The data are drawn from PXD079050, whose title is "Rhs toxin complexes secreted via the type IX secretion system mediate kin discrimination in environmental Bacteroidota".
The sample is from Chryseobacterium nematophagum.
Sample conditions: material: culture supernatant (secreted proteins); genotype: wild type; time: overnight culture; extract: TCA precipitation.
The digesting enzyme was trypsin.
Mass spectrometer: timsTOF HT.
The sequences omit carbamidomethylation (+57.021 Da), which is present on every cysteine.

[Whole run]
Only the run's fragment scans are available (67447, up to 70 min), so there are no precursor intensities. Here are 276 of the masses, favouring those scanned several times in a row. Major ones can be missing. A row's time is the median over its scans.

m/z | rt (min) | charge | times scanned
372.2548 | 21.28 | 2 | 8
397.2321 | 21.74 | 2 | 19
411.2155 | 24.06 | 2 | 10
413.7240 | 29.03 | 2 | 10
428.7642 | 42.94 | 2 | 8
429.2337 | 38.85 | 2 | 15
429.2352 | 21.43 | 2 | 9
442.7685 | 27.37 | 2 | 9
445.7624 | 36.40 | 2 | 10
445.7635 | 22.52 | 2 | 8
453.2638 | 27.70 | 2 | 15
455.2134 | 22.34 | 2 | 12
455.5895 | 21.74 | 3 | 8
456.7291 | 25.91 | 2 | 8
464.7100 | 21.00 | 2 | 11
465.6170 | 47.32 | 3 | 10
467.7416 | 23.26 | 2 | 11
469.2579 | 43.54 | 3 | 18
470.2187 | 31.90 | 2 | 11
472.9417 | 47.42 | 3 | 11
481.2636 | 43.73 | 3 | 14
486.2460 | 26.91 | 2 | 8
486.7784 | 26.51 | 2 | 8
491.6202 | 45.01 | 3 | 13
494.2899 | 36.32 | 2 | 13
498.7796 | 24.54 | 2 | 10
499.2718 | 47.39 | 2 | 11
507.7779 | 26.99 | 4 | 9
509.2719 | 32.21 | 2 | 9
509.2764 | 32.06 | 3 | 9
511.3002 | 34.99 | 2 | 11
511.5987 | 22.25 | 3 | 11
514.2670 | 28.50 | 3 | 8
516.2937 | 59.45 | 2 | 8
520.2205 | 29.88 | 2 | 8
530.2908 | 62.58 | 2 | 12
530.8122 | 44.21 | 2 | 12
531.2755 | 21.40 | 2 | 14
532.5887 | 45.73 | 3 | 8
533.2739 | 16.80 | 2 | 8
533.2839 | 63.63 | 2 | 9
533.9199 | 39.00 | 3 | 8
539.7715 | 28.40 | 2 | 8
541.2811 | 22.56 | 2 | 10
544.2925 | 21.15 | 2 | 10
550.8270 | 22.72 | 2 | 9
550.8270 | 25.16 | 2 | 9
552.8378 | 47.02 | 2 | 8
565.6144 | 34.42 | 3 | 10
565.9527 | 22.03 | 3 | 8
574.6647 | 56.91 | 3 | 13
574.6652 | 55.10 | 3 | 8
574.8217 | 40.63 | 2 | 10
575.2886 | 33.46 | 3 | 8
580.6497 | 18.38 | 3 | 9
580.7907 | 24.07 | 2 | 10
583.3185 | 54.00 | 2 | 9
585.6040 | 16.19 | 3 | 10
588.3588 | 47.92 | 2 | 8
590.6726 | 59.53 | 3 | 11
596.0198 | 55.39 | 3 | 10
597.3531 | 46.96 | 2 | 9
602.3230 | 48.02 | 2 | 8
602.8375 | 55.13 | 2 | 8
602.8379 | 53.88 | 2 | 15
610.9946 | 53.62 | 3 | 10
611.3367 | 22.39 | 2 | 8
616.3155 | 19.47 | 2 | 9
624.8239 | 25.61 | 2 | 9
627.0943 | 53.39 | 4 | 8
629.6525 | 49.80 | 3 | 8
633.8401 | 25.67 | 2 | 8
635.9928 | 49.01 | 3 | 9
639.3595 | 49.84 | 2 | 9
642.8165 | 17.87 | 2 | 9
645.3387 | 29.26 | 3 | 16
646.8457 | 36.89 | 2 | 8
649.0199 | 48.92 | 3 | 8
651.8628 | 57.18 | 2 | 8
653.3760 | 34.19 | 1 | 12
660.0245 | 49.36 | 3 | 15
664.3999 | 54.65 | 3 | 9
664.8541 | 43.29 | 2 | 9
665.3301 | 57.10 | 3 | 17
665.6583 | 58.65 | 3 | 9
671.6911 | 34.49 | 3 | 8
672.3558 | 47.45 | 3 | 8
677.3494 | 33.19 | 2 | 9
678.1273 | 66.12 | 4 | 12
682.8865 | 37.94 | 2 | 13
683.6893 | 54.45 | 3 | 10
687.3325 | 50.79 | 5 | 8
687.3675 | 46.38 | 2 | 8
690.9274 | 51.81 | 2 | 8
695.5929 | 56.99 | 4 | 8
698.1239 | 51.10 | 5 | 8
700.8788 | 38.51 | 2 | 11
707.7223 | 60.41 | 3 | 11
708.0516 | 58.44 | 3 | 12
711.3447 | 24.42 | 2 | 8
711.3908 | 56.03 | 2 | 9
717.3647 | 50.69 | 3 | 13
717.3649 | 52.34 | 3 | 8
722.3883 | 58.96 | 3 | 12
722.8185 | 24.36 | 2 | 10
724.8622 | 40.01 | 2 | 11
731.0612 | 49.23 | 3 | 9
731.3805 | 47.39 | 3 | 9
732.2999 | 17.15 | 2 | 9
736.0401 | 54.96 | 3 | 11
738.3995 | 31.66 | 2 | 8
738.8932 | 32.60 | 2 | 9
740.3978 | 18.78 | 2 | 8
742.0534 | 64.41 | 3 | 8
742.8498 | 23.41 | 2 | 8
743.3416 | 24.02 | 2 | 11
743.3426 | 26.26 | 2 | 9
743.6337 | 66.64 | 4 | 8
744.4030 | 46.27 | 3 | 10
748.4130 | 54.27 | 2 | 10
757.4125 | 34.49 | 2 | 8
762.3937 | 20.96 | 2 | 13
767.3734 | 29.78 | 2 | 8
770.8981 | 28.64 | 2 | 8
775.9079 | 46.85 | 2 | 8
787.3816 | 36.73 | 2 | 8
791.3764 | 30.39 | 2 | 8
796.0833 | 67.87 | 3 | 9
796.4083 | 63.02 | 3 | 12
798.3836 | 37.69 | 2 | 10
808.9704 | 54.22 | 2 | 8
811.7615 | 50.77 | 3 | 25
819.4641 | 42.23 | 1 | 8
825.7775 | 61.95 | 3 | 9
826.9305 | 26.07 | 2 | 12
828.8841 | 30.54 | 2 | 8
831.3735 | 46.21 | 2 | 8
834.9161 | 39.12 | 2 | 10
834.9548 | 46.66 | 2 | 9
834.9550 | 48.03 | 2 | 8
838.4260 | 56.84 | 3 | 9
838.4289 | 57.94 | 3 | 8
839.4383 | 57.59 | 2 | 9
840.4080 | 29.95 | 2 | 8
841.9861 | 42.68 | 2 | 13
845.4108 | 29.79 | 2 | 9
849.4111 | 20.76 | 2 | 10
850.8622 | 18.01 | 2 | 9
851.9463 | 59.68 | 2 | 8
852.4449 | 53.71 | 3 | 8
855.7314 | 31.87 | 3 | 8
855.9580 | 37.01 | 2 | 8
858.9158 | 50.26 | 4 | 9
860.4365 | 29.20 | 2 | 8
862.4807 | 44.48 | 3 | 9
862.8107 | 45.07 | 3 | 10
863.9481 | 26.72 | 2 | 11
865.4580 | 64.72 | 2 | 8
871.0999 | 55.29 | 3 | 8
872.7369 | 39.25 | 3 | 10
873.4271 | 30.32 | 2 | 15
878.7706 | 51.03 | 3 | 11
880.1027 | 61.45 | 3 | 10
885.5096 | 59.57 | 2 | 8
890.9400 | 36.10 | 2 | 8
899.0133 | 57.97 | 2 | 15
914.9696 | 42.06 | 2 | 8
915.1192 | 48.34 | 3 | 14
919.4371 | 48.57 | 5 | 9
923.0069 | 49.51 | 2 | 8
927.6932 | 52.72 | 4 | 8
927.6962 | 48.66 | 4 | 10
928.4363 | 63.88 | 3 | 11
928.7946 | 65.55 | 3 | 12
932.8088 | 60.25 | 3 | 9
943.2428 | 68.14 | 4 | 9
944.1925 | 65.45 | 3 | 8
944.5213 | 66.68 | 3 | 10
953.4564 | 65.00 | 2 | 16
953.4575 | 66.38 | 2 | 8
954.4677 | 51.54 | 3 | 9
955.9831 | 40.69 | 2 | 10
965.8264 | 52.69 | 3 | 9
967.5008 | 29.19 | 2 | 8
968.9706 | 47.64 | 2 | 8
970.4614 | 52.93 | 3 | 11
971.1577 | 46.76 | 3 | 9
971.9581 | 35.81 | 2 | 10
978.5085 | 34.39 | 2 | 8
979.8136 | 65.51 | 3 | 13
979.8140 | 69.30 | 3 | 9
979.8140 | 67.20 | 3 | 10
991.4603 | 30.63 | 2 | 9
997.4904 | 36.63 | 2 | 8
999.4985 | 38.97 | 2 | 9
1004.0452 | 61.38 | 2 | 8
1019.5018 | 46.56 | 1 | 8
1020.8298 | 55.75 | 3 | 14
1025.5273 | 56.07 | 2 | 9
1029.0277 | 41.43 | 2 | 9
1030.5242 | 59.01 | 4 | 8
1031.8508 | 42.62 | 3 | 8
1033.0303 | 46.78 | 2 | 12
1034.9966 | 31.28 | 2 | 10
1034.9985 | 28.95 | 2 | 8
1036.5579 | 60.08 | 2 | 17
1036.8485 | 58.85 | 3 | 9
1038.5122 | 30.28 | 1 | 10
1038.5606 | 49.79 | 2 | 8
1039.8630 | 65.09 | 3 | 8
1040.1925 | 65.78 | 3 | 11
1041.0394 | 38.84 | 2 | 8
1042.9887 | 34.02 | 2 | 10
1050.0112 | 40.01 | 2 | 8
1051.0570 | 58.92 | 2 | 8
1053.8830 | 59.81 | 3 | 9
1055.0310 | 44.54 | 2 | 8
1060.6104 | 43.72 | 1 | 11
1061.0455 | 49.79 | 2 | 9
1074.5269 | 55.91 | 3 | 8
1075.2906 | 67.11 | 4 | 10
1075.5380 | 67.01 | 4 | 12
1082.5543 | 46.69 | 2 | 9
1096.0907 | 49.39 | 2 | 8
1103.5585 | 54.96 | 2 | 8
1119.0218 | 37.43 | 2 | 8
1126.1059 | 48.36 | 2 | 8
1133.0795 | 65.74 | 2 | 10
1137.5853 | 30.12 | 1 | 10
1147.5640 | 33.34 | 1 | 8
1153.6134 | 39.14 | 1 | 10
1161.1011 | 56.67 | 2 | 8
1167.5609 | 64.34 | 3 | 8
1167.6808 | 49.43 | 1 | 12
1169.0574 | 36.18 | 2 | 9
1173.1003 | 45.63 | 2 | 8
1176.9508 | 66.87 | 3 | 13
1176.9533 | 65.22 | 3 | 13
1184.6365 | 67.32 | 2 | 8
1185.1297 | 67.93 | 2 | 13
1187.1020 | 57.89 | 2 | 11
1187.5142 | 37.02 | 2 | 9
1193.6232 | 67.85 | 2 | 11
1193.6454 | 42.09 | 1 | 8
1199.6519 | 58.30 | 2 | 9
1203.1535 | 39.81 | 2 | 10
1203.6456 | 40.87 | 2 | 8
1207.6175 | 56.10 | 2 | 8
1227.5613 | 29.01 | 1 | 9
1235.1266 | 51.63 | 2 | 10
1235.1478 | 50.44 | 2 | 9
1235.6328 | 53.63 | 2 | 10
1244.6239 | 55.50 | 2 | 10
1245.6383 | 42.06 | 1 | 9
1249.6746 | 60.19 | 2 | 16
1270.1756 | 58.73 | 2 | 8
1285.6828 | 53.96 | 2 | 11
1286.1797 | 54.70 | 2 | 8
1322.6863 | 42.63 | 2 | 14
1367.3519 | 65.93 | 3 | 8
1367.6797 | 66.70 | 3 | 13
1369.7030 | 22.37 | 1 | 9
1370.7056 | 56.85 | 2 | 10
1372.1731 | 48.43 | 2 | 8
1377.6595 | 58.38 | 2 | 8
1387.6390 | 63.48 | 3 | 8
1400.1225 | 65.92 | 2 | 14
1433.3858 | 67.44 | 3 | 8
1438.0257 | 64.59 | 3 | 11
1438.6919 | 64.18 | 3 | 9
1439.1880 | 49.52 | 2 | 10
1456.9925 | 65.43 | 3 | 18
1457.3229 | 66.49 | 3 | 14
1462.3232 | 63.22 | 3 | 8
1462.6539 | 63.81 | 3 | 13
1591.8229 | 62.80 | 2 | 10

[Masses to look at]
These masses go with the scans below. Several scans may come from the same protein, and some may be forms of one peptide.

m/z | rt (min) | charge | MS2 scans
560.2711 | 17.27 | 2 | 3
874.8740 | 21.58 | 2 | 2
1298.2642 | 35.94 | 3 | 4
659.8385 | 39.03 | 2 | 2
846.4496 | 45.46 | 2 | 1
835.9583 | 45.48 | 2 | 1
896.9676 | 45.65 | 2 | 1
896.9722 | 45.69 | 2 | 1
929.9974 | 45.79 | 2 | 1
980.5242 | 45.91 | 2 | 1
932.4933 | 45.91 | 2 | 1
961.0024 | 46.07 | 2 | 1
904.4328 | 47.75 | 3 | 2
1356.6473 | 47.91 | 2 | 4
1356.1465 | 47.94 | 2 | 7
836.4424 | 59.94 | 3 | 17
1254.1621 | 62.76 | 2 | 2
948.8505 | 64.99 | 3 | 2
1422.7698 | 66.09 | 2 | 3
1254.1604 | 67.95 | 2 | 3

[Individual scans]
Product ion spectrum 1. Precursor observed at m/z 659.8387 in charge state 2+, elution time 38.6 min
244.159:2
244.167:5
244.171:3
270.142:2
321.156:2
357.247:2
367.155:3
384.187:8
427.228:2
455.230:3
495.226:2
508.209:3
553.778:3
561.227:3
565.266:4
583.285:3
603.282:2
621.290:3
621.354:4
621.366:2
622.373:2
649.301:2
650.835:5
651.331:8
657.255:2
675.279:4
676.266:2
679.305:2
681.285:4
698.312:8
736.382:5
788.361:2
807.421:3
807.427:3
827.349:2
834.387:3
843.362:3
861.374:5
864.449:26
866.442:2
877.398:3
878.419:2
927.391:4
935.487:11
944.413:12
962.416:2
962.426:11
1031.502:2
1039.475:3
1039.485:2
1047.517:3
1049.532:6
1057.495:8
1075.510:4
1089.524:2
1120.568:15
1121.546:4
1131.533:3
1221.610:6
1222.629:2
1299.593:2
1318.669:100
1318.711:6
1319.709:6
Shortlist:
* PTANAGADYTIPK | 99%
Protein: T9SS C-terminal target domain-containing protein (D1632_11050, A0A3M7LD22)
Assignments: y2 244.167, b3 270.142, y3 357.247, b4 384.187, a5 427.228, b5 455.230, b6-NH3 495.226, b7-H2O 565.266, b7 583.285, y5 621.366, p-H2O(2+) 650.835, p-NH3(2+) 651.331, b8-NH3 681.285, b8 698.312, y6 736.382, y7 807.427, b9-H2O 843.362, b9 861.374, y8 864.449, y9 935.487, b10-H2O 944.413, b10 962.426, a11 1047.517, y10 1049.532, b11-H2O 1057.495, b11 1075.510, y11 1120.568, y12 1221.610, p 1318.669

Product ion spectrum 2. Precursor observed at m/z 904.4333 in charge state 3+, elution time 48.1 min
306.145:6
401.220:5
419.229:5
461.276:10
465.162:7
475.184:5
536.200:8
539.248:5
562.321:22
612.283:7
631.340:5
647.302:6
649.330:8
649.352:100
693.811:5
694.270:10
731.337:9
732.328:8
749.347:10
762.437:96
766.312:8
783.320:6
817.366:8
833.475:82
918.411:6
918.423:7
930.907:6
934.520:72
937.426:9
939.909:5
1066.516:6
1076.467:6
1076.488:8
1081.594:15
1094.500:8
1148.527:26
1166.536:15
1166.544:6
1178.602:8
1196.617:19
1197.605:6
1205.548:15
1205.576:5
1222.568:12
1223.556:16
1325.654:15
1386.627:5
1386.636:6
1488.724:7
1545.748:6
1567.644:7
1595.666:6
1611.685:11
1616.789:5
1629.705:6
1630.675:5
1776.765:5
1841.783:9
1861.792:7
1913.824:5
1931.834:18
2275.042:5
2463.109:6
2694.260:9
Shortlist:
* FGTIN(+0.98)NTSTGTAGYEDFTAISTNVTK | 60%
* FGTINN(+0.98)TSTGTAGYEDFTAISTNVTK | 35%
The peaks do not settle the modification site.
Protein: T9SS C-terminal target domain-containing protein (D1632_11050, A0A3M7LD22)
Assignments for the first candidate: b3 306.145, b4-H2O 401.220, b4 419.229, y4 461.276, int(GYED) 465.162, y5 562.321, y6-H2O 631.340, y6 649.352, b7-H2O 731.337, b7-NH3 732.328, b7 749.347, y7 762.437, y8 833.475, y9 934.520, b9 937.426, y10 1081.594, b12-H2O 1148.527, b12 1166.536, y11-H2O 1178.602, y11 1196.617, b13-H2O 1205.548, b13 1223.556, y12 1325.654, b14 1386.627, y13 1488.724, y14 1545.748, y15 1616.789, b16 1630.675, b18-NH3 1861.792, b19-H2O 1931.834, y22-H2O 2275.042

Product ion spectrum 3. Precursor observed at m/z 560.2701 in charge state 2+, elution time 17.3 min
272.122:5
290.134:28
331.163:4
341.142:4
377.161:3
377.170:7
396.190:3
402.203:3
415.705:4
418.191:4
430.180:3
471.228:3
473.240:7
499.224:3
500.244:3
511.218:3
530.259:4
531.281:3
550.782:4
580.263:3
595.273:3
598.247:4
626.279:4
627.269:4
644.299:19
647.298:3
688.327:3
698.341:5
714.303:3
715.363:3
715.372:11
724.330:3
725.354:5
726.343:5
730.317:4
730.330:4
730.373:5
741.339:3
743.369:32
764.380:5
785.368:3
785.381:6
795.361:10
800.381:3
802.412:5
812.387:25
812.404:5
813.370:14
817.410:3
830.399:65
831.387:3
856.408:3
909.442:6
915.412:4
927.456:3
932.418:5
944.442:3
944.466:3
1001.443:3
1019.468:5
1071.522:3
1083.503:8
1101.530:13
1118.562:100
Shortlist:
* SKDAAGNVSPSS | 99%
Protein: T9SS C-terminal target domain-containing protein (D1632_11050, A0A3M7LD22)
Assignments: y3-H2O 272.122, y3 290.134, b3 331.163, y4 377.170, b4 402.203, b9(2+) 415.705, b5 473.240, b11-NH3(2+) 499.224, b6 530.259, b7-H2O 626.279, b7-NH3 627.269, b7 644.299, y7 647.298, a8 715.372, b8-H2O 725.354, b8-NH3 726.343, b8 743.369, a9 802.412, b9-H2O 812.387, b9-NH3 813.370, b9 830.399, b10-H2O 909.442, b10 927.456

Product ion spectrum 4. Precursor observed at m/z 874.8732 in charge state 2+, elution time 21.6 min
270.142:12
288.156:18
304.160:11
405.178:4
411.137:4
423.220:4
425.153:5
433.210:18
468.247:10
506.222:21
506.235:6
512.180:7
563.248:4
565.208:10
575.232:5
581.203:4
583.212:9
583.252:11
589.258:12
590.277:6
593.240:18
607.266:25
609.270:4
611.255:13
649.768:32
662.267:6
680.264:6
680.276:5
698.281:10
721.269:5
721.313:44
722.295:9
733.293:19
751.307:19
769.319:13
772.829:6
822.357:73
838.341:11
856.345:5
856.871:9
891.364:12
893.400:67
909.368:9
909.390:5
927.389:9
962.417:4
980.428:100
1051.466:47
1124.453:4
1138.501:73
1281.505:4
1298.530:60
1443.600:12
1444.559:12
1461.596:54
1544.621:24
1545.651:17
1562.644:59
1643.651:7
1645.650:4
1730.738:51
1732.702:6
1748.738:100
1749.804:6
Shortlist:
* SVTYCSASATNTSDER | 99%
Protein: T9SS C-terminal target domain-containing protein (D1632_11050, A0A3M7LD22)
Assignments: b3-H2O 270.142, b3 288.156, y2 304.160, int(TYC) 425.153, b4-H2O 433.210, y4 506.222, int(TYCS) 512.180, a5 583.252, y5-H2O 589.258, b5-H2O 593.240, y5 607.266, b5 611.255, y12(2+) 649.768, b6-H2O 680.276, b6 698.281, y6 721.313, y13-H2O(2+) 722.295, b7-H2O 751.307, b7 769.319, y14-H2O(2+) 772.829, y7 822.357, b8-H2O 838.341, b8 856.345, y8 893.400, b9-H2O 909.368, b9 927.389, y9-H2O 962.417, y9 980.428, y10 1051.466, b11-H2O 1124.453, y11 1138.501, y12-NH3 1281.505, y12 1298.530, y13-H2O 1443.600, y13-NH3 1444.559, y13 1461.596, y14-H2O 1544.621, y14 1562.644, p 1748.738

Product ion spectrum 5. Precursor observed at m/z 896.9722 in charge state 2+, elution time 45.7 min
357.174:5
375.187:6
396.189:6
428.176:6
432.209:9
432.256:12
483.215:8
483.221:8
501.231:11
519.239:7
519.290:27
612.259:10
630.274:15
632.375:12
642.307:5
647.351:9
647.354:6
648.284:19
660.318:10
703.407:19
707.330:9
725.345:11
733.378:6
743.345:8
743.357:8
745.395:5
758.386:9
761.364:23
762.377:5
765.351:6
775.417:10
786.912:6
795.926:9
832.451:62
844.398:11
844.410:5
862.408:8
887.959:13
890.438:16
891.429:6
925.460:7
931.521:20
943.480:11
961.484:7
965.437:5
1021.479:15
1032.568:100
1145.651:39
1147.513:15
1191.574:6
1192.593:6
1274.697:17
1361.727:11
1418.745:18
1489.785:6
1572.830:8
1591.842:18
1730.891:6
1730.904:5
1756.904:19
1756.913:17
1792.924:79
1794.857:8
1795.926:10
Shortlist:
* TTTAGSEITVEALSSVAR | 99%
Protein: T9SS C-terminal target domain-containing protein (D1632_11050, A0A3M7LD22)
Assignments: b4-H2O 357.174, b4 375.187, b5 432.209, y4 432.256, b6-H2O 501.231, b6 519.239, y5 519.290, b7-H2O 630.274, y6 632.375, b7 648.284, y7 703.407, a8 733.378, b8-H2O 743.357, y15(2+) 745.395, b8 761.364, y16-H2O(2+) 786.912, y16(2+) 795.926, y8 832.451, b9-H2O 844.410, b9 862.408, p-H2O(2+) 887.959, y9 931.521, b10-H2O 943.480, b10 961.484, y10 1032.568, y11 1145.651, y12 1274.697, y13 1361.727, y14 1418.745, y15 1489.785, y16-H2O 1572.830, p 1792.924

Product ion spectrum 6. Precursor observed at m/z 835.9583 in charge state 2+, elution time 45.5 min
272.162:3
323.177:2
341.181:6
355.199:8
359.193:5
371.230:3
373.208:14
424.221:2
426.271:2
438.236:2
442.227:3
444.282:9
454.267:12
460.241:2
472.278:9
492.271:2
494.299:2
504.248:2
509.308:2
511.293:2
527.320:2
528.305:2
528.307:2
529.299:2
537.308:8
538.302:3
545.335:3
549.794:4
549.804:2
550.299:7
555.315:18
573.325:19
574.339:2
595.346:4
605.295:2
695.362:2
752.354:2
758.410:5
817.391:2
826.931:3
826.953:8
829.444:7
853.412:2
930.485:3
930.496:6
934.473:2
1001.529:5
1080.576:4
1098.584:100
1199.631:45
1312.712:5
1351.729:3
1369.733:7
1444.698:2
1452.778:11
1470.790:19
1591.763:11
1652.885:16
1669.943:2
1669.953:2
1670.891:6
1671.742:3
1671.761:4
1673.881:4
Shortlist:
* TVTGLTPATAYTFTVK | 99%
Protein: T9SS C-terminal target domain-containing protein (D1632_11050, A0A3M7LD22)
Assignments: int(TGL) 272.162, b4-H2O 341.181, b4 359.193, int(VTGL) 371.230, int(TGLT) 373.208, a5 444.282, b5-H2O 454.267, b5 472.278, y9-H2O(2+) 492.271, y4 494.299, int(PATAY) 504.248, y10(2+) 549.794, b6-H2O 555.315, b6 573.325, y5 595.346, int(PATAYT) 605.295, y6 758.410, p-H2O(2+) 826.953, y7 829.444, y8 930.496, y9 1001.529, y10-H2O 1080.576, y10 1098.584, y11 1199.631, y12 1312.712, y13-H2O 1351.729, y13 1369.733, y14-H2O 1452.778, y14 1470.790, p 1670.891

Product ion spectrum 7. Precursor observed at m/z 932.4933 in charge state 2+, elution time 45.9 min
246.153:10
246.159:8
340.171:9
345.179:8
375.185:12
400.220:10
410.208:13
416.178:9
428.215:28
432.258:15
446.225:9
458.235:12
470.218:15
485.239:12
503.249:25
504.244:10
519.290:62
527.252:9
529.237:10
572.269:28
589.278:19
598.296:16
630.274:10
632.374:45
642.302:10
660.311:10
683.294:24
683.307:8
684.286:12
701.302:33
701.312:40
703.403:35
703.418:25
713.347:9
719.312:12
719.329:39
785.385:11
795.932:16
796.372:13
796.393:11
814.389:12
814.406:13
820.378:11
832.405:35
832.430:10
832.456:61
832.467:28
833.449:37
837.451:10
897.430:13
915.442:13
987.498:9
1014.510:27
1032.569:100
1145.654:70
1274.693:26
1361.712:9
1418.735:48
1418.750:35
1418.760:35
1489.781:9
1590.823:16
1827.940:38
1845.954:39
Against scan 5, the neutral mass is about 71.04 Da heavier. Shared peaks include that scan's y8, y10, y11, y12, y13, y14, y15 and y16(2+). Moved by the same mass: that scan's b4 to 446.225 (b5 here), b5 to 503.249 (b6 here), b7 to 719.329 (b8 here), b8 to 832.405 (b9 here).
Shortlist:
* ATTTAGSEITVEALSSVAR | 99%
Protein: T9SS C-terminal target domain-containing protein (D1632_11050, A0A3M7LD22)
Assignments: y2 246.159, int(SSVA) 345.179, b4 375.185, b5-H2O 428.215, y4 432.258, b5 446.225, b6-H2O 485.239, b6 503.249, y5 519.290, b7-H2O 572.269, y6 632.374, b8-H2O 701.312, y7 703.403, b8 719.329, y16(2+) 795.932, b9-H2O 814.389, b9 832.405, y8 832.456, y17-H2O(2+) 837.451, b10-H2O 915.442, b11-H2O 1014.510, y10 1032.569, y11 1145.654, y12 1274.693, y13 1361.712, y14 1418.750, y15 1489.781, y16 1590.823

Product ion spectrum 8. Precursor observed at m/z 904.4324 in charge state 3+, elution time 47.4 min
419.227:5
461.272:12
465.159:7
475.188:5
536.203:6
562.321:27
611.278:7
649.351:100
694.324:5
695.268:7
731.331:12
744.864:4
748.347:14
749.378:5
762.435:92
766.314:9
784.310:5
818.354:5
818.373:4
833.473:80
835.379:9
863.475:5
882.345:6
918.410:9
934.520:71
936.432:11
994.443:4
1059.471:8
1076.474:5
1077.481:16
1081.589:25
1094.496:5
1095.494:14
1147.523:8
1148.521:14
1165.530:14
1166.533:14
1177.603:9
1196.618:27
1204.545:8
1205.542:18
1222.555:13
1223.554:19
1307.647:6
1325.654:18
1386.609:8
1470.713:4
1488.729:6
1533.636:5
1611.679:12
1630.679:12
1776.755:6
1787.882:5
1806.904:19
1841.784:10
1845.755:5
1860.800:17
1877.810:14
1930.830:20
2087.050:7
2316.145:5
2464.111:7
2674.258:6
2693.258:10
Shortlist:
* FGTINN(+0.98)TSTGTAGYEDFTAISTNVTK | 50%
* FGTIN(+0.98)NTSTGTAGYEDFTAISTNVTK | 45%
The peaks do not settle the modification site.
Protein: T9SS C-terminal target domain-containing protein (D1632_11050, A0A3M7LD22)
Assignments for the first candidate: b4 419.227, y4 461.272, int(GYED) 465.159, y5 562.321, y6 649.351, b7-H2O 731.331, y13(2+) 744.864, y7 762.435, b8-H2O 818.373, y8 833.473, y9 934.520, b10 994.443, b11-H2O 1077.481, y10 1081.589, b11 1095.494, b12-H2O 1148.521, b12 1166.533, y11 1196.618, b13-H2O 1205.542, b13 1223.554, y12-H2O 1307.647, y12 1325.654, b14 1386.609, y13-H2O 1470.713, y13 1488.729, b16 1630.679, b18-H2O 1860.800, b24 2464.111

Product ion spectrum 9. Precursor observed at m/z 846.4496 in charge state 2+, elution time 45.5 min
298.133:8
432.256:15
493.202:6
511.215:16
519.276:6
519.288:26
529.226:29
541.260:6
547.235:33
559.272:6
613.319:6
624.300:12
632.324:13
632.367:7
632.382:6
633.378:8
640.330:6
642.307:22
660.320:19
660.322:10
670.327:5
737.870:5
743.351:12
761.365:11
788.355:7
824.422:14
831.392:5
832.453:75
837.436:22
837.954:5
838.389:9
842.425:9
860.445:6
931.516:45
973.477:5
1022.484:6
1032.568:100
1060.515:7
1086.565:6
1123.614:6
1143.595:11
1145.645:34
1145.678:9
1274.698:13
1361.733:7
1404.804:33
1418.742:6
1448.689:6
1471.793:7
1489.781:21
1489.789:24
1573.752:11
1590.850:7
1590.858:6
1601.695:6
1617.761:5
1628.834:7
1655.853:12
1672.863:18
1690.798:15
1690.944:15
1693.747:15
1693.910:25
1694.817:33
Compared with scan 5, this peptide measures about 101.05 Da lighter. The peaks in common include scan 5's y8, y9, y10, y11, y12, y13, y14 and y15. Shifted by that mass: that scan's b7 to 547.235 (b6 here), b8 to 660.320 (b7 here), b9 to 761.365 (b8 here), b10 to 860.445 (b9 here).
Shortlist:
* TTAGSEITVEALSSVAR | 99%
Protein: T9SS C-terminal target domain-containing protein (D1632_11050, A0A3M7LD22)
Assignments: y4 432.256, y5 519.288, b6-H2O 529.226, b6 547.235, a7 632.324, y6 632.367, b7-H2O 642.307, b7 660.320, b8-H2O 743.351, b8 761.365, y8 832.453, p-H2O(2+) 837.436, b9-H2O 842.425, b9 860.445, y9 931.516, y10 1032.568, b11 1060.515, y11 1145.645, y12 1274.698, y13 1361.733, y14 1418.742, y15-H2O 1471.793, y15 1489.789, y16 1590.850

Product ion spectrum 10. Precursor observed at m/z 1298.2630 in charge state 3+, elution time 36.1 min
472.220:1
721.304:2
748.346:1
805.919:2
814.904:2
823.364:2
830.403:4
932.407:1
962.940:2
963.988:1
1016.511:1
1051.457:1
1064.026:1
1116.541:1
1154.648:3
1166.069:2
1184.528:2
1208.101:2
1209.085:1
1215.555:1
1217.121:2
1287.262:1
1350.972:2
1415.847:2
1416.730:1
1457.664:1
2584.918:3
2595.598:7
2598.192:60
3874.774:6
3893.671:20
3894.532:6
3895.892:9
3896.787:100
Shortlist:
* SKDAAGNVSPSSNTVNVTTLSGGSVTYCSASATNTSDER | 60%
Protein: T9SS C-terminal target domain-containing protein (D1632_11050, A0A3M7LD22), if the peptide is right
Assignments: y6 721.304, b17(2+) 814.904, b9 830.403, b20-NH3(2+) 963.988, y10 1051.457, b23-H2O(2+) 1064.026, b24(2+) 1116.541, b25(2+) 1166.069, b26-NH3(2+) 1208.101, b13 1215.555

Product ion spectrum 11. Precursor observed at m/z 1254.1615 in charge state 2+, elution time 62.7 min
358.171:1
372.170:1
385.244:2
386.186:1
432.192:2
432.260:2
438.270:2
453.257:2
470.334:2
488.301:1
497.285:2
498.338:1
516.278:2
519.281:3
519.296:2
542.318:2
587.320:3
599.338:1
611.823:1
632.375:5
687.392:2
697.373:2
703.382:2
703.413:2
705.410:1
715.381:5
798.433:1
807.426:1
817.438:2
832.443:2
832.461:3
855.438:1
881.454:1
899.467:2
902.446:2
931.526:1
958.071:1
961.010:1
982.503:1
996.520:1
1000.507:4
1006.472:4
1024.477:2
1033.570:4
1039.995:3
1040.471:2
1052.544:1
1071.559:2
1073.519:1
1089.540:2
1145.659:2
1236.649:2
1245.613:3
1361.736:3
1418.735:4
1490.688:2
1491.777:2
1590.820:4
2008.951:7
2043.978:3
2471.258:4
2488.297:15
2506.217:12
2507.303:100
Compared with scan 7, this peptide measures about 643.34 Da heavier. Recurring here: scan 7's y5, y6, y7, y8, y11, y13, y14 and y16. Shifted by that mass: that scan's b5 to 1089.540 (b12 here).
Shortlist:
* MASILAGATTTAGSEITVEALSSVAR | 99%
Protein: T9SS C-terminal target domain-containing protein (D1632_11050, A0A3M7LD22)
Assignments: int(ASIL) 385.244, y4 432.260, b5 516.278, y5 519.296, b6 587.320, y6 632.375, a8 687.392, b8-H2O 697.373, y7 703.413, b8 715.381, b9-H2O 798.433, y8 832.461, b10-H2O 899.467, y9 931.526, y20(2+) 961.010, y21(2+) 996.520, b11-H2O 1000.507, b12-H2O 1071.559, b12 1089.540, y11 1145.659, y13 1361.736, y14 1418.735, y16 1590.820, p 2507.303

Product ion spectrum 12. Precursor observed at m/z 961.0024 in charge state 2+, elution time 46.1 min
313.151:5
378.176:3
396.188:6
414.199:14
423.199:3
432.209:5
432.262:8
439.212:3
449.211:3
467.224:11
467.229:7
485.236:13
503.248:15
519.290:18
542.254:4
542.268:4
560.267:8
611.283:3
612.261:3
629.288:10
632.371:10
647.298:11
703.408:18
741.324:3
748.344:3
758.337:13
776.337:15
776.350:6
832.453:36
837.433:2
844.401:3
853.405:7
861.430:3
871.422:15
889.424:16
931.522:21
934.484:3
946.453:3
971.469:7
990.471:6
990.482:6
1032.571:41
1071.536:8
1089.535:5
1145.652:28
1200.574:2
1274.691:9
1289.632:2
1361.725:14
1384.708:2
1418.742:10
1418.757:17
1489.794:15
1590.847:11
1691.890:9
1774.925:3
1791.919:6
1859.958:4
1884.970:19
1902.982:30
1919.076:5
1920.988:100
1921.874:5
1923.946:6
Against scan 7, the neutral mass is about 57.02 Da heavier. The peaks in common include scan 7's y8, y10, y11, y12, y13, y14, y15 and y16. Shifted by that mass: scan 7's b4 to 432.209 (b5 here), b5 to 503.248 (b6 here), b6 to 560.267 (b7 here), b8 to 776.337 (b9 here), b9 to 889.424 (b10 here).
Shortlist:
* GATTTAGSEITVEALSSVAR | 99%
Protein: T9SS C-terminal target domain-containing protein (D1632_11050, A0A3M7LD22)
Assignments: b4-H2O 313.151, b5-H2O 414.199, b5 432.209, y4 432.262, b6-H2O 485.236, b6 503.248, y5 519.290, b7-H2O 542.254, b7 560.267, b8-H2O 629.288, y6 632.371, b8 647.298, y7 703.408, a9 748.344, b9-H2O 758.337, b9 776.337, y8 832.453, y17-H2O(2+) 837.433, a10 861.430, b10-H2O 871.422, b10 889.424, y9 931.522, b11 990.471, y10 1032.571, b12-H2O 1071.536, b12 1089.535, y11 1145.652, b13-H2O 1200.574, y12 1274.691, b14 1289.632, y13 1361.725, b15-H2O 1384.708, y14 1418.742, y15 1489.794, y16 1590.847, y17 1691.890, y18-H2O 1774.925, p 1920.988

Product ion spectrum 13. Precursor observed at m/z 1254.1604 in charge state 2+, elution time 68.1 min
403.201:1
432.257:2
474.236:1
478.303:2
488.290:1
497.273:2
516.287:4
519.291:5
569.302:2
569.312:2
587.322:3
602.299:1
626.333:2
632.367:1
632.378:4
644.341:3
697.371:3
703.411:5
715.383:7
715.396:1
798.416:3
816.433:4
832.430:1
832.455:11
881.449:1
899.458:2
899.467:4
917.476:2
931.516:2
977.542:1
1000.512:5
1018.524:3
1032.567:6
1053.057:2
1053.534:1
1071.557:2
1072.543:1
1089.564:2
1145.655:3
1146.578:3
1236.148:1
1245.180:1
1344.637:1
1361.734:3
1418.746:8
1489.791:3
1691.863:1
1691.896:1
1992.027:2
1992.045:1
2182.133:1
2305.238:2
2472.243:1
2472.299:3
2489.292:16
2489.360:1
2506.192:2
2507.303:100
Same precursor as scan 11, but 5 min later. The peaks in common include scan 11's y5, y6, y7, y8, y9, y11, y13 and y14.
Shortlist:
* MASILAGATTTAGSEITVEALSSVAR | 99%
Protein: T9SS C-terminal target domain-containing protein (D1632_11050, A0A3M7LD22)
Assignments: b4 403.201, y4 432.257, a5 488.290, b5 516.287, y5 519.291, b6-H2O 569.312, b6 587.322, b7-H2O 626.333, y6 632.378, b7 644.341, b8-H2O 697.371, y7 703.411, b8 715.383, b9-H2O 798.416, b9 816.433, y8 832.455, b10-H2O 899.467, b10 917.476, y9 931.516, b11-H2O 1000.512, b11 1018.524, y10 1032.567, y22(2+) 1053.057, b12-H2O 1071.557, b12 1089.564, y11 1145.655, b13 1146.578, b15-H2O 1344.637, y13 1361.734, y14 1418.746, y15 1489.791, y17 1691.896, y21 1992.027, y24 2305.238, p 2507.303

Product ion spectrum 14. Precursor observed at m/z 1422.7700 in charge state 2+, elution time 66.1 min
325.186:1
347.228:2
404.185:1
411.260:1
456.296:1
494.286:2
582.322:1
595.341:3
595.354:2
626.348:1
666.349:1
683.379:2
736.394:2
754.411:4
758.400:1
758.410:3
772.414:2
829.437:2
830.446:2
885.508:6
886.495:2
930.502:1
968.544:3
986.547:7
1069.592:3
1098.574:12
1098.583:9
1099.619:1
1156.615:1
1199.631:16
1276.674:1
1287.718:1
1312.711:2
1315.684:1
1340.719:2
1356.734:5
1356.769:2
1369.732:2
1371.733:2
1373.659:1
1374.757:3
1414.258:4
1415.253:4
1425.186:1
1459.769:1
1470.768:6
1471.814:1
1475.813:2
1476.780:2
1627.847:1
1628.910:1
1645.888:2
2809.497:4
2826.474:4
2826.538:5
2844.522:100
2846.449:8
Compared with scan 6, this peptide measures about 1173.62 Da heavier. Recurring here: scan 6's y6, y7, y8, y10, y11, y12, y13 and y14. Moved by the same mass: scan 6's b5 to 1645.888 (b18 here).
Shortlist:
* GATLIGSTALTTSTVTGLTPATAYTFTVK | 90%
Protein: T9SS C-terminal target domain-containing protein (D1632_11050, A0A3M7LD22)
Assignments: b4-H2O 325.186, y3 347.228, b7-H2O 582.322, y5 595.341, b8-H2O 683.379, b9-H2O 754.411, y6 758.410, b9 772.414, y7 829.437, y7 13C 830.446, b10 885.508, y8 930.502, b11-H2O 968.544, b11 986.547, b12-H2O 1069.592, y10 1098.583, b13-H2O 1156.615, y11 1199.631, y12 1312.711, b15-H2O 1356.734, y13 1369.732, b15 1374.757, p-NH3(2+) 1414.258, y14 1470.768, b16 1475.813, b18 1645.888, p 2844.522

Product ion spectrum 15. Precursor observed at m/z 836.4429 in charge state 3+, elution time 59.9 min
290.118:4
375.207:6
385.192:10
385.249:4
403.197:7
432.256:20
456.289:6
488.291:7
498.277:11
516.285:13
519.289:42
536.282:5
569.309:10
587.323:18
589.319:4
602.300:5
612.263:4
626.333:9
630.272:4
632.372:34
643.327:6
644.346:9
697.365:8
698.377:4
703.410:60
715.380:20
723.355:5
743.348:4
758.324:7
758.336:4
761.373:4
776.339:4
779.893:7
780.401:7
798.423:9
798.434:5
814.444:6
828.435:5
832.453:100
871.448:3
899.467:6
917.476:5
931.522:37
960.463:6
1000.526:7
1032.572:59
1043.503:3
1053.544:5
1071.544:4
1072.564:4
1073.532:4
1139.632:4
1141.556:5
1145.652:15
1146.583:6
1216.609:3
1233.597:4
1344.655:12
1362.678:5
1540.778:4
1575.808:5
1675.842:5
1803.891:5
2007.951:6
The same neutral mass as scan 13, at another charge, but 8 min earlier. Shared peaks include that scan's y4, y5, y6, y7, y8, y9, y10 and y11.
Shortlist:
* MASILAGATTTAGSEITVEALSSVAR | 99%
Protein: T9SS C-terminal target domain-containing protein (D1632_11050, A0A3M7LD22)
Assignments: b3 290.118, a4 375.207, b4-H2O 385.192, b4 403.197, y4 432.256, a5 488.291, b5-H2O 498.277, b5 516.285, y5 519.289, b6-H2O 569.309, b6 587.323, b7-H2O 626.333, y6 632.372, b7 644.346, b8-H2O 697.365, y7 703.410, b8 715.380, b9-H2O 798.423, y8-H2O 814.444, y8 832.453, b10-H2O 899.467, b10 917.476, y9 931.522, y10 1032.572, b12-H2O 1071.544, y11 1145.652, b13 1146.583, b15-H2O 1344.655

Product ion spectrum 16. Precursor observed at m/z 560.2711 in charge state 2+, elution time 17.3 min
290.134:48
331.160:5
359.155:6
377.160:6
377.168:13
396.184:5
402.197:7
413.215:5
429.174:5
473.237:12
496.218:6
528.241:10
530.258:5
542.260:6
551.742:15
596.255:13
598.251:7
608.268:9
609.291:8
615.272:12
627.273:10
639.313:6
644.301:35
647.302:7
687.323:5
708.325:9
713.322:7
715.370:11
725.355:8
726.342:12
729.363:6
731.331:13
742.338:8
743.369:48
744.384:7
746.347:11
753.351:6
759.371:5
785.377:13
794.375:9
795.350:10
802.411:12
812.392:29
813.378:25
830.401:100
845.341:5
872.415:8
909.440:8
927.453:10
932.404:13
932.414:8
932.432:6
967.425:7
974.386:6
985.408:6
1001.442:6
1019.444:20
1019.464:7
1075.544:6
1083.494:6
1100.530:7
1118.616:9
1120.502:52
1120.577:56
Same precursor as scan 3 and at about the same time. Shared peaks include that scan's b6, b7, b8, b9, b10, y3, y4 and y7.
Shortlist:
* SKDAAGNVSPSS | 99%
Protein: T9SS C-terminal target domain-containing protein (D1632_11050, A0A3M7LD22)
Assignments: y3 290.134, b3 331.160, y4-H2O 359.155, y4 377.168, b4 402.197, b5 473.237, b6 530.258, b7-NH3 627.273, b7 644.301, y7 647.302, a8 715.370, b8-H2O 725.355, b8-NH3 726.342, b8 743.369, a9 802.411, b9-H2O 812.392, b9-NH3 813.378, b9 830.401, b10-H2O 909.440, b10 927.453

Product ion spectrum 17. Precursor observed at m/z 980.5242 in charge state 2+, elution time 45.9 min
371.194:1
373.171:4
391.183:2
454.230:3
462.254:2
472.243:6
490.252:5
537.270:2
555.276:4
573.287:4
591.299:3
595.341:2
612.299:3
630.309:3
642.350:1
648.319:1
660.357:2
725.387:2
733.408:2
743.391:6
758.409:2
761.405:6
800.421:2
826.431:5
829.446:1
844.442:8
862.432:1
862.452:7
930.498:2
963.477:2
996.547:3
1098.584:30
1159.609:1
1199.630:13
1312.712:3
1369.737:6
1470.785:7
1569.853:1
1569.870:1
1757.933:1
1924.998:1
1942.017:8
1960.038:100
Against scan 6, the neutral mass is about 289.13 Da heavier. Recurring here: that scan's y6, y7, y8, y10, y11, y12, y13 and y14. Shifted by that mass: scan 6's b4 to 648.319 (b7 here), b5 to 761.405 (b8 here), b6 to 862.452 (b9 here).
Shortlist:
* TTSTVTGLTPATAYTFTVK | 99%
Protein: T9SS C-terminal target domain-containing protein (D1632_11050, A0A3M7LD22)
Assignments: int(TPAT) 371.194, b4-H2O 373.171, b4 391.183, a5 462.254, b5-H2O 472.243, b5 490.252, b6-H2O 573.287, b6 591.299, y5 595.341, b7-H2O 630.309, b7 648.319, a8 733.408, b8-H2O 743.391, y6 758.409, b8 761.405, y7 829.446, b9-H2O 844.442, b9 862.452, y8 930.498, y10 1098.584, y11 1199.630, y12 1312.712, y13 1369.737, y14 1470.785, y15 1569.853, y17 1757.933, p 1960.038

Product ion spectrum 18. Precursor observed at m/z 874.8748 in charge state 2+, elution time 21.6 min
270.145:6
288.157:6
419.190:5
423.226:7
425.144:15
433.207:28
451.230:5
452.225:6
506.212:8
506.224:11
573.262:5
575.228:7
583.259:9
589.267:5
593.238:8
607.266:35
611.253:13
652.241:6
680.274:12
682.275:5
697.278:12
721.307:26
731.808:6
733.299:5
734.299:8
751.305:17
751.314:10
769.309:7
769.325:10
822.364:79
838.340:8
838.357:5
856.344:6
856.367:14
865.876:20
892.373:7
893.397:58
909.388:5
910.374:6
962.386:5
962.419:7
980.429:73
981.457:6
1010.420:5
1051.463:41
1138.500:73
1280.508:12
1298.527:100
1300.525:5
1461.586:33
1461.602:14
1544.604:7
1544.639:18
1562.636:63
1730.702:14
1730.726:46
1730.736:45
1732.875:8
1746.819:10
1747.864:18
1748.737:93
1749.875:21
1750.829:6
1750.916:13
The same precursor as scan 4 and at about the same time. The peaks in common include scan 4's y7, y8, y9, y10, y11, y12, y13 and y14.
Shortlist:
* SVTYCSASATNTSDER | 99%
Protein: T9SS C-terminal target domain-containing protein (D1632_11050, A0A3M7LD22)
Assignments: b3-H2O 270.145, b3 288.157, y3 419.190, b4-H2O 433.207, y4 506.224, a5 583.259, y5-H2O 589.267, b5-H2O 593.238, y5 607.266, b5 611.253, b6-H2O 680.274, y6 721.307, b7-H2O 751.305, b7 769.325, y7 822.364, b8-H2O 838.340, b8 856.344, p-H2O(2+) 865.876, y8 893.397, b9-H2O 909.388, y9-H2O 962.419, y9 980.429, b10-H2O 1010.420, y10 1051.463, y11 1138.500, y12-H2O 1280.508, y12 1298.527, y13 1461.586, y14-H2O 1544.639, y14 1562.636, p 1748.737

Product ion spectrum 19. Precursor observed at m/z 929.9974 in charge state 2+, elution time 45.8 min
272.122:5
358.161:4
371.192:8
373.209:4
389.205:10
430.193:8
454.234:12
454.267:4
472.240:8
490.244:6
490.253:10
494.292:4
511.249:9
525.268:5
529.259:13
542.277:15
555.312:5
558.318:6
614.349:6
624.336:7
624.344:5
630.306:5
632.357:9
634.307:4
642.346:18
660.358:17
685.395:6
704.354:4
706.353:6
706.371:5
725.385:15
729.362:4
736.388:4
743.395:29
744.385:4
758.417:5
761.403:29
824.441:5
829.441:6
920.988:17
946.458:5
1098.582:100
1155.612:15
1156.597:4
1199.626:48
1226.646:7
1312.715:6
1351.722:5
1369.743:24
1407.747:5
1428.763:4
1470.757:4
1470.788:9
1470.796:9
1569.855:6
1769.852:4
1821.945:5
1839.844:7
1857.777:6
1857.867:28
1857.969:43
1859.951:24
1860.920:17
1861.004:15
Against scan 17, this peptide measures about 101.05 Da lighter. Shared peaks include scan 17's y6, y7, y10, y11, y12, y13, y14 and y15. Moved by the same mass: that scan's b5 to 389.205 (b4 here), b6 to 490.253 (b5 here), b8 to 660.358 (b7 here), b9 to 761.403 (b8 here), y5 to 494.292 (y4 here).
Shortlist:
* TSTVTGLTPATAYTFTVK | 99%
Protein: T9SS C-terminal target domain-containing protein (D1632_11050, A0A3M7LD22)
Assignments: b3-H2O 272.122, b4-H2O 371.192, int(TGLT) 373.209, b4 389.205, b5-H2O 472.240, b5 490.253, y4 494.292, b6-H2O 529.259, b7-H2O 642.346, b7 660.358, b8-H2O 743.395, y6 758.417, b8 761.403, y7 829.441, p-H2O(2+) 920.988, y10 1098.582, y11 1199.626, y12 1312.715, y13-H2O 1351.722, y13 1369.743, y14 1470.788, y15 1569.855

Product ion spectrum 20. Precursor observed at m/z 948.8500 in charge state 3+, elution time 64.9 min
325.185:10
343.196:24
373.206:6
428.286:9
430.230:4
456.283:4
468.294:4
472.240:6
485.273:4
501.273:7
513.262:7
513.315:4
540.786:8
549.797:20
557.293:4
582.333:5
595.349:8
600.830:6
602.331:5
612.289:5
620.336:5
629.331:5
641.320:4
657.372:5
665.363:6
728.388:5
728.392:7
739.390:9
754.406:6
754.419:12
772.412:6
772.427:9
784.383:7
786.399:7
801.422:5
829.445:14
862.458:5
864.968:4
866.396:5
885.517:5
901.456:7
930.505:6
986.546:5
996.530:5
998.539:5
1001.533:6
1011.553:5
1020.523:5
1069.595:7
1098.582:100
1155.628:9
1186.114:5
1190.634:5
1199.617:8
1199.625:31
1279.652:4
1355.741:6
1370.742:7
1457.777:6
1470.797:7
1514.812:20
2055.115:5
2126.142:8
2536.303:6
Same neutral mass as scan 14, in a different charge state. The peaks in common include that scan's b10, b11, y5, y7, y8, y10, y11 and y14.
Shortlist:
* GATLIGSTALTTSTVTGLTPATAYTFTVK | 90%
Protein: T9SS C-terminal target domain-containing protein (D1632_11050, A0A3M7LD22)
Assignments: b4-H2O 325.185, b4 343.196, int(STAL) 373.206, a5 428.286, b5 456.283, y9(2+) 501.273, y10-H2O(2+) 540.786, y10(2+) 549.797, b7-H2O 582.333, y5 595.349, b9-H2O 754.406, b9 772.427, y7 829.445, b10 885.517, y8 930.505, b11 986.546, y9 1001.533, b12-H2O 1069.595, y10 1098.582, y24-H2O(2+) 1186.114, y11 1199.625, b16-H2O 1457.777, y14 1470.797, b17-H2O 1514.812, y20-H2O 2055.115, y21-H2O 2126.142

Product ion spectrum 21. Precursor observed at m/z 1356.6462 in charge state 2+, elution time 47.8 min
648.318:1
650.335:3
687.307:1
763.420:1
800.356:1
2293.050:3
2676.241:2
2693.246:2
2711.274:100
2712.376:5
Shortlist:
* FGTINNTSTGTAGYEDFTAISTN(+0.98)VTK isolated at M+1 | 60%
Protein: T9SS C-terminal target domain-containing protein (D1632_11050, A0A3M7LD22), if the peptide is right
Assignments: y6 650.335, y7 763.420, y22 2293.050, p 2711.274

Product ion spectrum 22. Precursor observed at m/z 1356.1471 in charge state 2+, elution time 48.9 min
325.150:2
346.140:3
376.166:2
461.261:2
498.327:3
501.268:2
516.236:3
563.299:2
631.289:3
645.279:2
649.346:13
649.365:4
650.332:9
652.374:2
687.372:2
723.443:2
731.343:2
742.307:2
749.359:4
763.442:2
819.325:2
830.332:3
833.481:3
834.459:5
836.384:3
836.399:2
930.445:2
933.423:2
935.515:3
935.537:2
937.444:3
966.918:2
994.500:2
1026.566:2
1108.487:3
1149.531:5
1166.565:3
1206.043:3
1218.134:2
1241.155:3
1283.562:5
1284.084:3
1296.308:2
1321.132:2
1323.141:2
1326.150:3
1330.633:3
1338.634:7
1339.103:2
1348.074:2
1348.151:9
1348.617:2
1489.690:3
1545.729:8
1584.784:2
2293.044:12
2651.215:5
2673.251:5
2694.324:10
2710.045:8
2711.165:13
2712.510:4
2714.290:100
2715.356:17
Shortlist:
* FGTIN(+0.98)NTSTGTAGYEDFTAISTNVTK | 40%
* FGTINN(+0.98)TSTGTAGYEDFTAISTNVTK | 25%
The peaks do not settle the modification site.
Protein: T9SS C-terminal target domain-containing protein (D1632_11050, A0A3M7LD22), if the peptide is right
Assignments for the first candidate: b5-H2O 516.236, b6-NH3 631.289, y6 649.346, b7-H2O 731.343, b7 749.359, y8 833.481, b8 836.384, b9 937.444, b12-NH3 1149.531, y14 1545.729, y22 2293.044

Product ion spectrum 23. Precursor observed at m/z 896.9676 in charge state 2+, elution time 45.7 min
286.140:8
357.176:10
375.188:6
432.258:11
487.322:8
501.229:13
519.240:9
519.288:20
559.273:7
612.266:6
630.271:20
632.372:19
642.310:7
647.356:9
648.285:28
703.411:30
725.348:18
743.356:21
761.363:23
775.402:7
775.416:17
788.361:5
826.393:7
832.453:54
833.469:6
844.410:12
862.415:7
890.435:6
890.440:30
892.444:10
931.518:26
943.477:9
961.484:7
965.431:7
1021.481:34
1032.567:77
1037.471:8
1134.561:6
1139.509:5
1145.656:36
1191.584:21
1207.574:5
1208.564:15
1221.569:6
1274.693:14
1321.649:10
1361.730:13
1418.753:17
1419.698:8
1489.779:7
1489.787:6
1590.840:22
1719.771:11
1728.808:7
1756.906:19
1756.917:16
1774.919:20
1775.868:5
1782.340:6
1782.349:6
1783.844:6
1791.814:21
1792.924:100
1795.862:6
Same precursor as scan 5 and at about the same time. The peaks in common include that scan's y8, y9, y10, y11, y12, y13, y14 and y15.
Shortlist:
* TTTAGSEITVEALSSVAR | 99%
Protein: T9SS C-terminal target domain-containing protein (D1632_11050, A0A3M7LD22)
Assignments: b3-H2O 286.140, b4-H2O 357.176, b4 375.188, y4 432.258, b6-H2O 501.229, b6 519.240, y5 519.288, b7-H2O 630.271, y6 632.372, b7 648.285, y7 703.411, b8-H2O 743.356, b8 761.363, y8 832.453, b9-H2O 844.410, b9 862.415, y9 931.518, b10-H2O 943.477, b10 961.484, y10 1032.567, y11 1145.656, y12 1274.693, y13 1361.730, y14 1418.753, y15 1489.787, y16 1590.840, p 1792.924

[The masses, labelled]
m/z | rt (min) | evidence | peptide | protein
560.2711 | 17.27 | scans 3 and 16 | SKDAAGNVSPSS | T9SS C-terminal target domain-containing protein (A0A3M7LD22)
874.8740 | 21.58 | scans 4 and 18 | SVTYCSASATNTSDER | T9SS C-terminal target domain-containing protein (A0A3M7LD22)
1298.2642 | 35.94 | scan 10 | SKDAAGNVSPSSNTVNVTTLSGGSVTYCSASATNTSDER (uncertain) | T9SS C-terminal target domain-containing protein (A0A3M7LD22), if the peptide is right
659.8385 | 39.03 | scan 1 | PTANAGADYTIPK | T9SS C-terminal target domain-containing protein (A0A3M7LD22)
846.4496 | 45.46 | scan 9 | TTAGSEITVEALSSVAR | T9SS C-terminal target domain-containing protein (A0A3M7LD22)
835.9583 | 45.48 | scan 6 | TVTGLTPATAYTFTVK | T9SS C-terminal target domain-containing protein (A0A3M7LD22)
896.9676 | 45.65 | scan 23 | TTTAGSEITVEALSSVAR | T9SS C-terminal target domain-containing protein (A0A3M7LD22)
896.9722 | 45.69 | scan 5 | TTTAGSEITVEALSSVAR | T9SS C-terminal target domain-containing protein (A0A3M7LD22)
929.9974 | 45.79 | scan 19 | TSTVTGLTPATAYTFTVK | T9SS C-terminal target domain-containing protein (A0A3M7LD22)
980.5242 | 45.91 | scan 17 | TTSTVTGLTPATAYTFTVK | T9SS C-terminal target domain-containing protein (A0A3M7LD22)
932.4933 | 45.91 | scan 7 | ATTTAGSEITVEALSSVAR | T9SS C-terminal target domain-containing protein (A0A3M7LD22)
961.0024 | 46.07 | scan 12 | GATTTAGSEITVEALSSVAR | T9SS C-terminal target domain-containing protein (A0A3M7LD22)
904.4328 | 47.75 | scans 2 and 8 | FGTIN(+0.98)NTSTGTAGYEDFTAISTNVTK (site uncertain) | T9SS C-terminal target domain-containing protein (A0A3M7LD22)
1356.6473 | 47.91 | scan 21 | FGTINNTSTGTAGYEDFTAISTN(+0.98)VTK isolated at M+1 (uncertain) | T9SS C-terminal target domain-containing protein (A0A3M7LD22), if the peptide is right
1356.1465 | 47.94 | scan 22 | FGTIN(+0.98)NTSTGTAGYEDFTAISTNVTK (only a guess) | T9SS C-terminal target domain-containing protein (A0A3M7LD22), if the peptide is right
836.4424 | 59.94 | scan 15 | MASILAGATTTAGSEITVEALSSVAR | T9SS C-terminal target domain-containing protein (A0A3M7LD22)
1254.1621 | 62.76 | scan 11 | MASILAGATTTAGSEITVEALSSVAR | T9SS C-terminal target domain-containing protein (A0A3M7LD22)
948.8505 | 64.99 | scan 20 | GATLIGSTALTTSTVTGLTPATAYTFTVK | T9SS C-terminal target domain-containing protein (A0A3M7LD22)
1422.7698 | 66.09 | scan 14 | GATLIGSTALTTSTVTGLTPATAYTFTVK | T9SS C-terminal target domain-containing protein (A0A3M7LD22)
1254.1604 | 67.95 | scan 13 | MASILAGATTTAGSEITVEALSSVAR | T9SS C-terminal target domain-containing protein (A0A3M7LD22)

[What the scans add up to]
- Scans 1, 2, 3, 4, 5, 6, 7, 8, 9, 11, 12, 13, 14, 15, 16, 17, 18, 19, 20 and 23: 13 peptides of T9SS C-terminal target domain-containing protein (D1632_11050, A0A3M7LD22). These scans cover residues 418-430, 495-520, 695-735, 747-762 and 768-793 of its 975 residues. Scans 10, 21 and 22 may belong here too.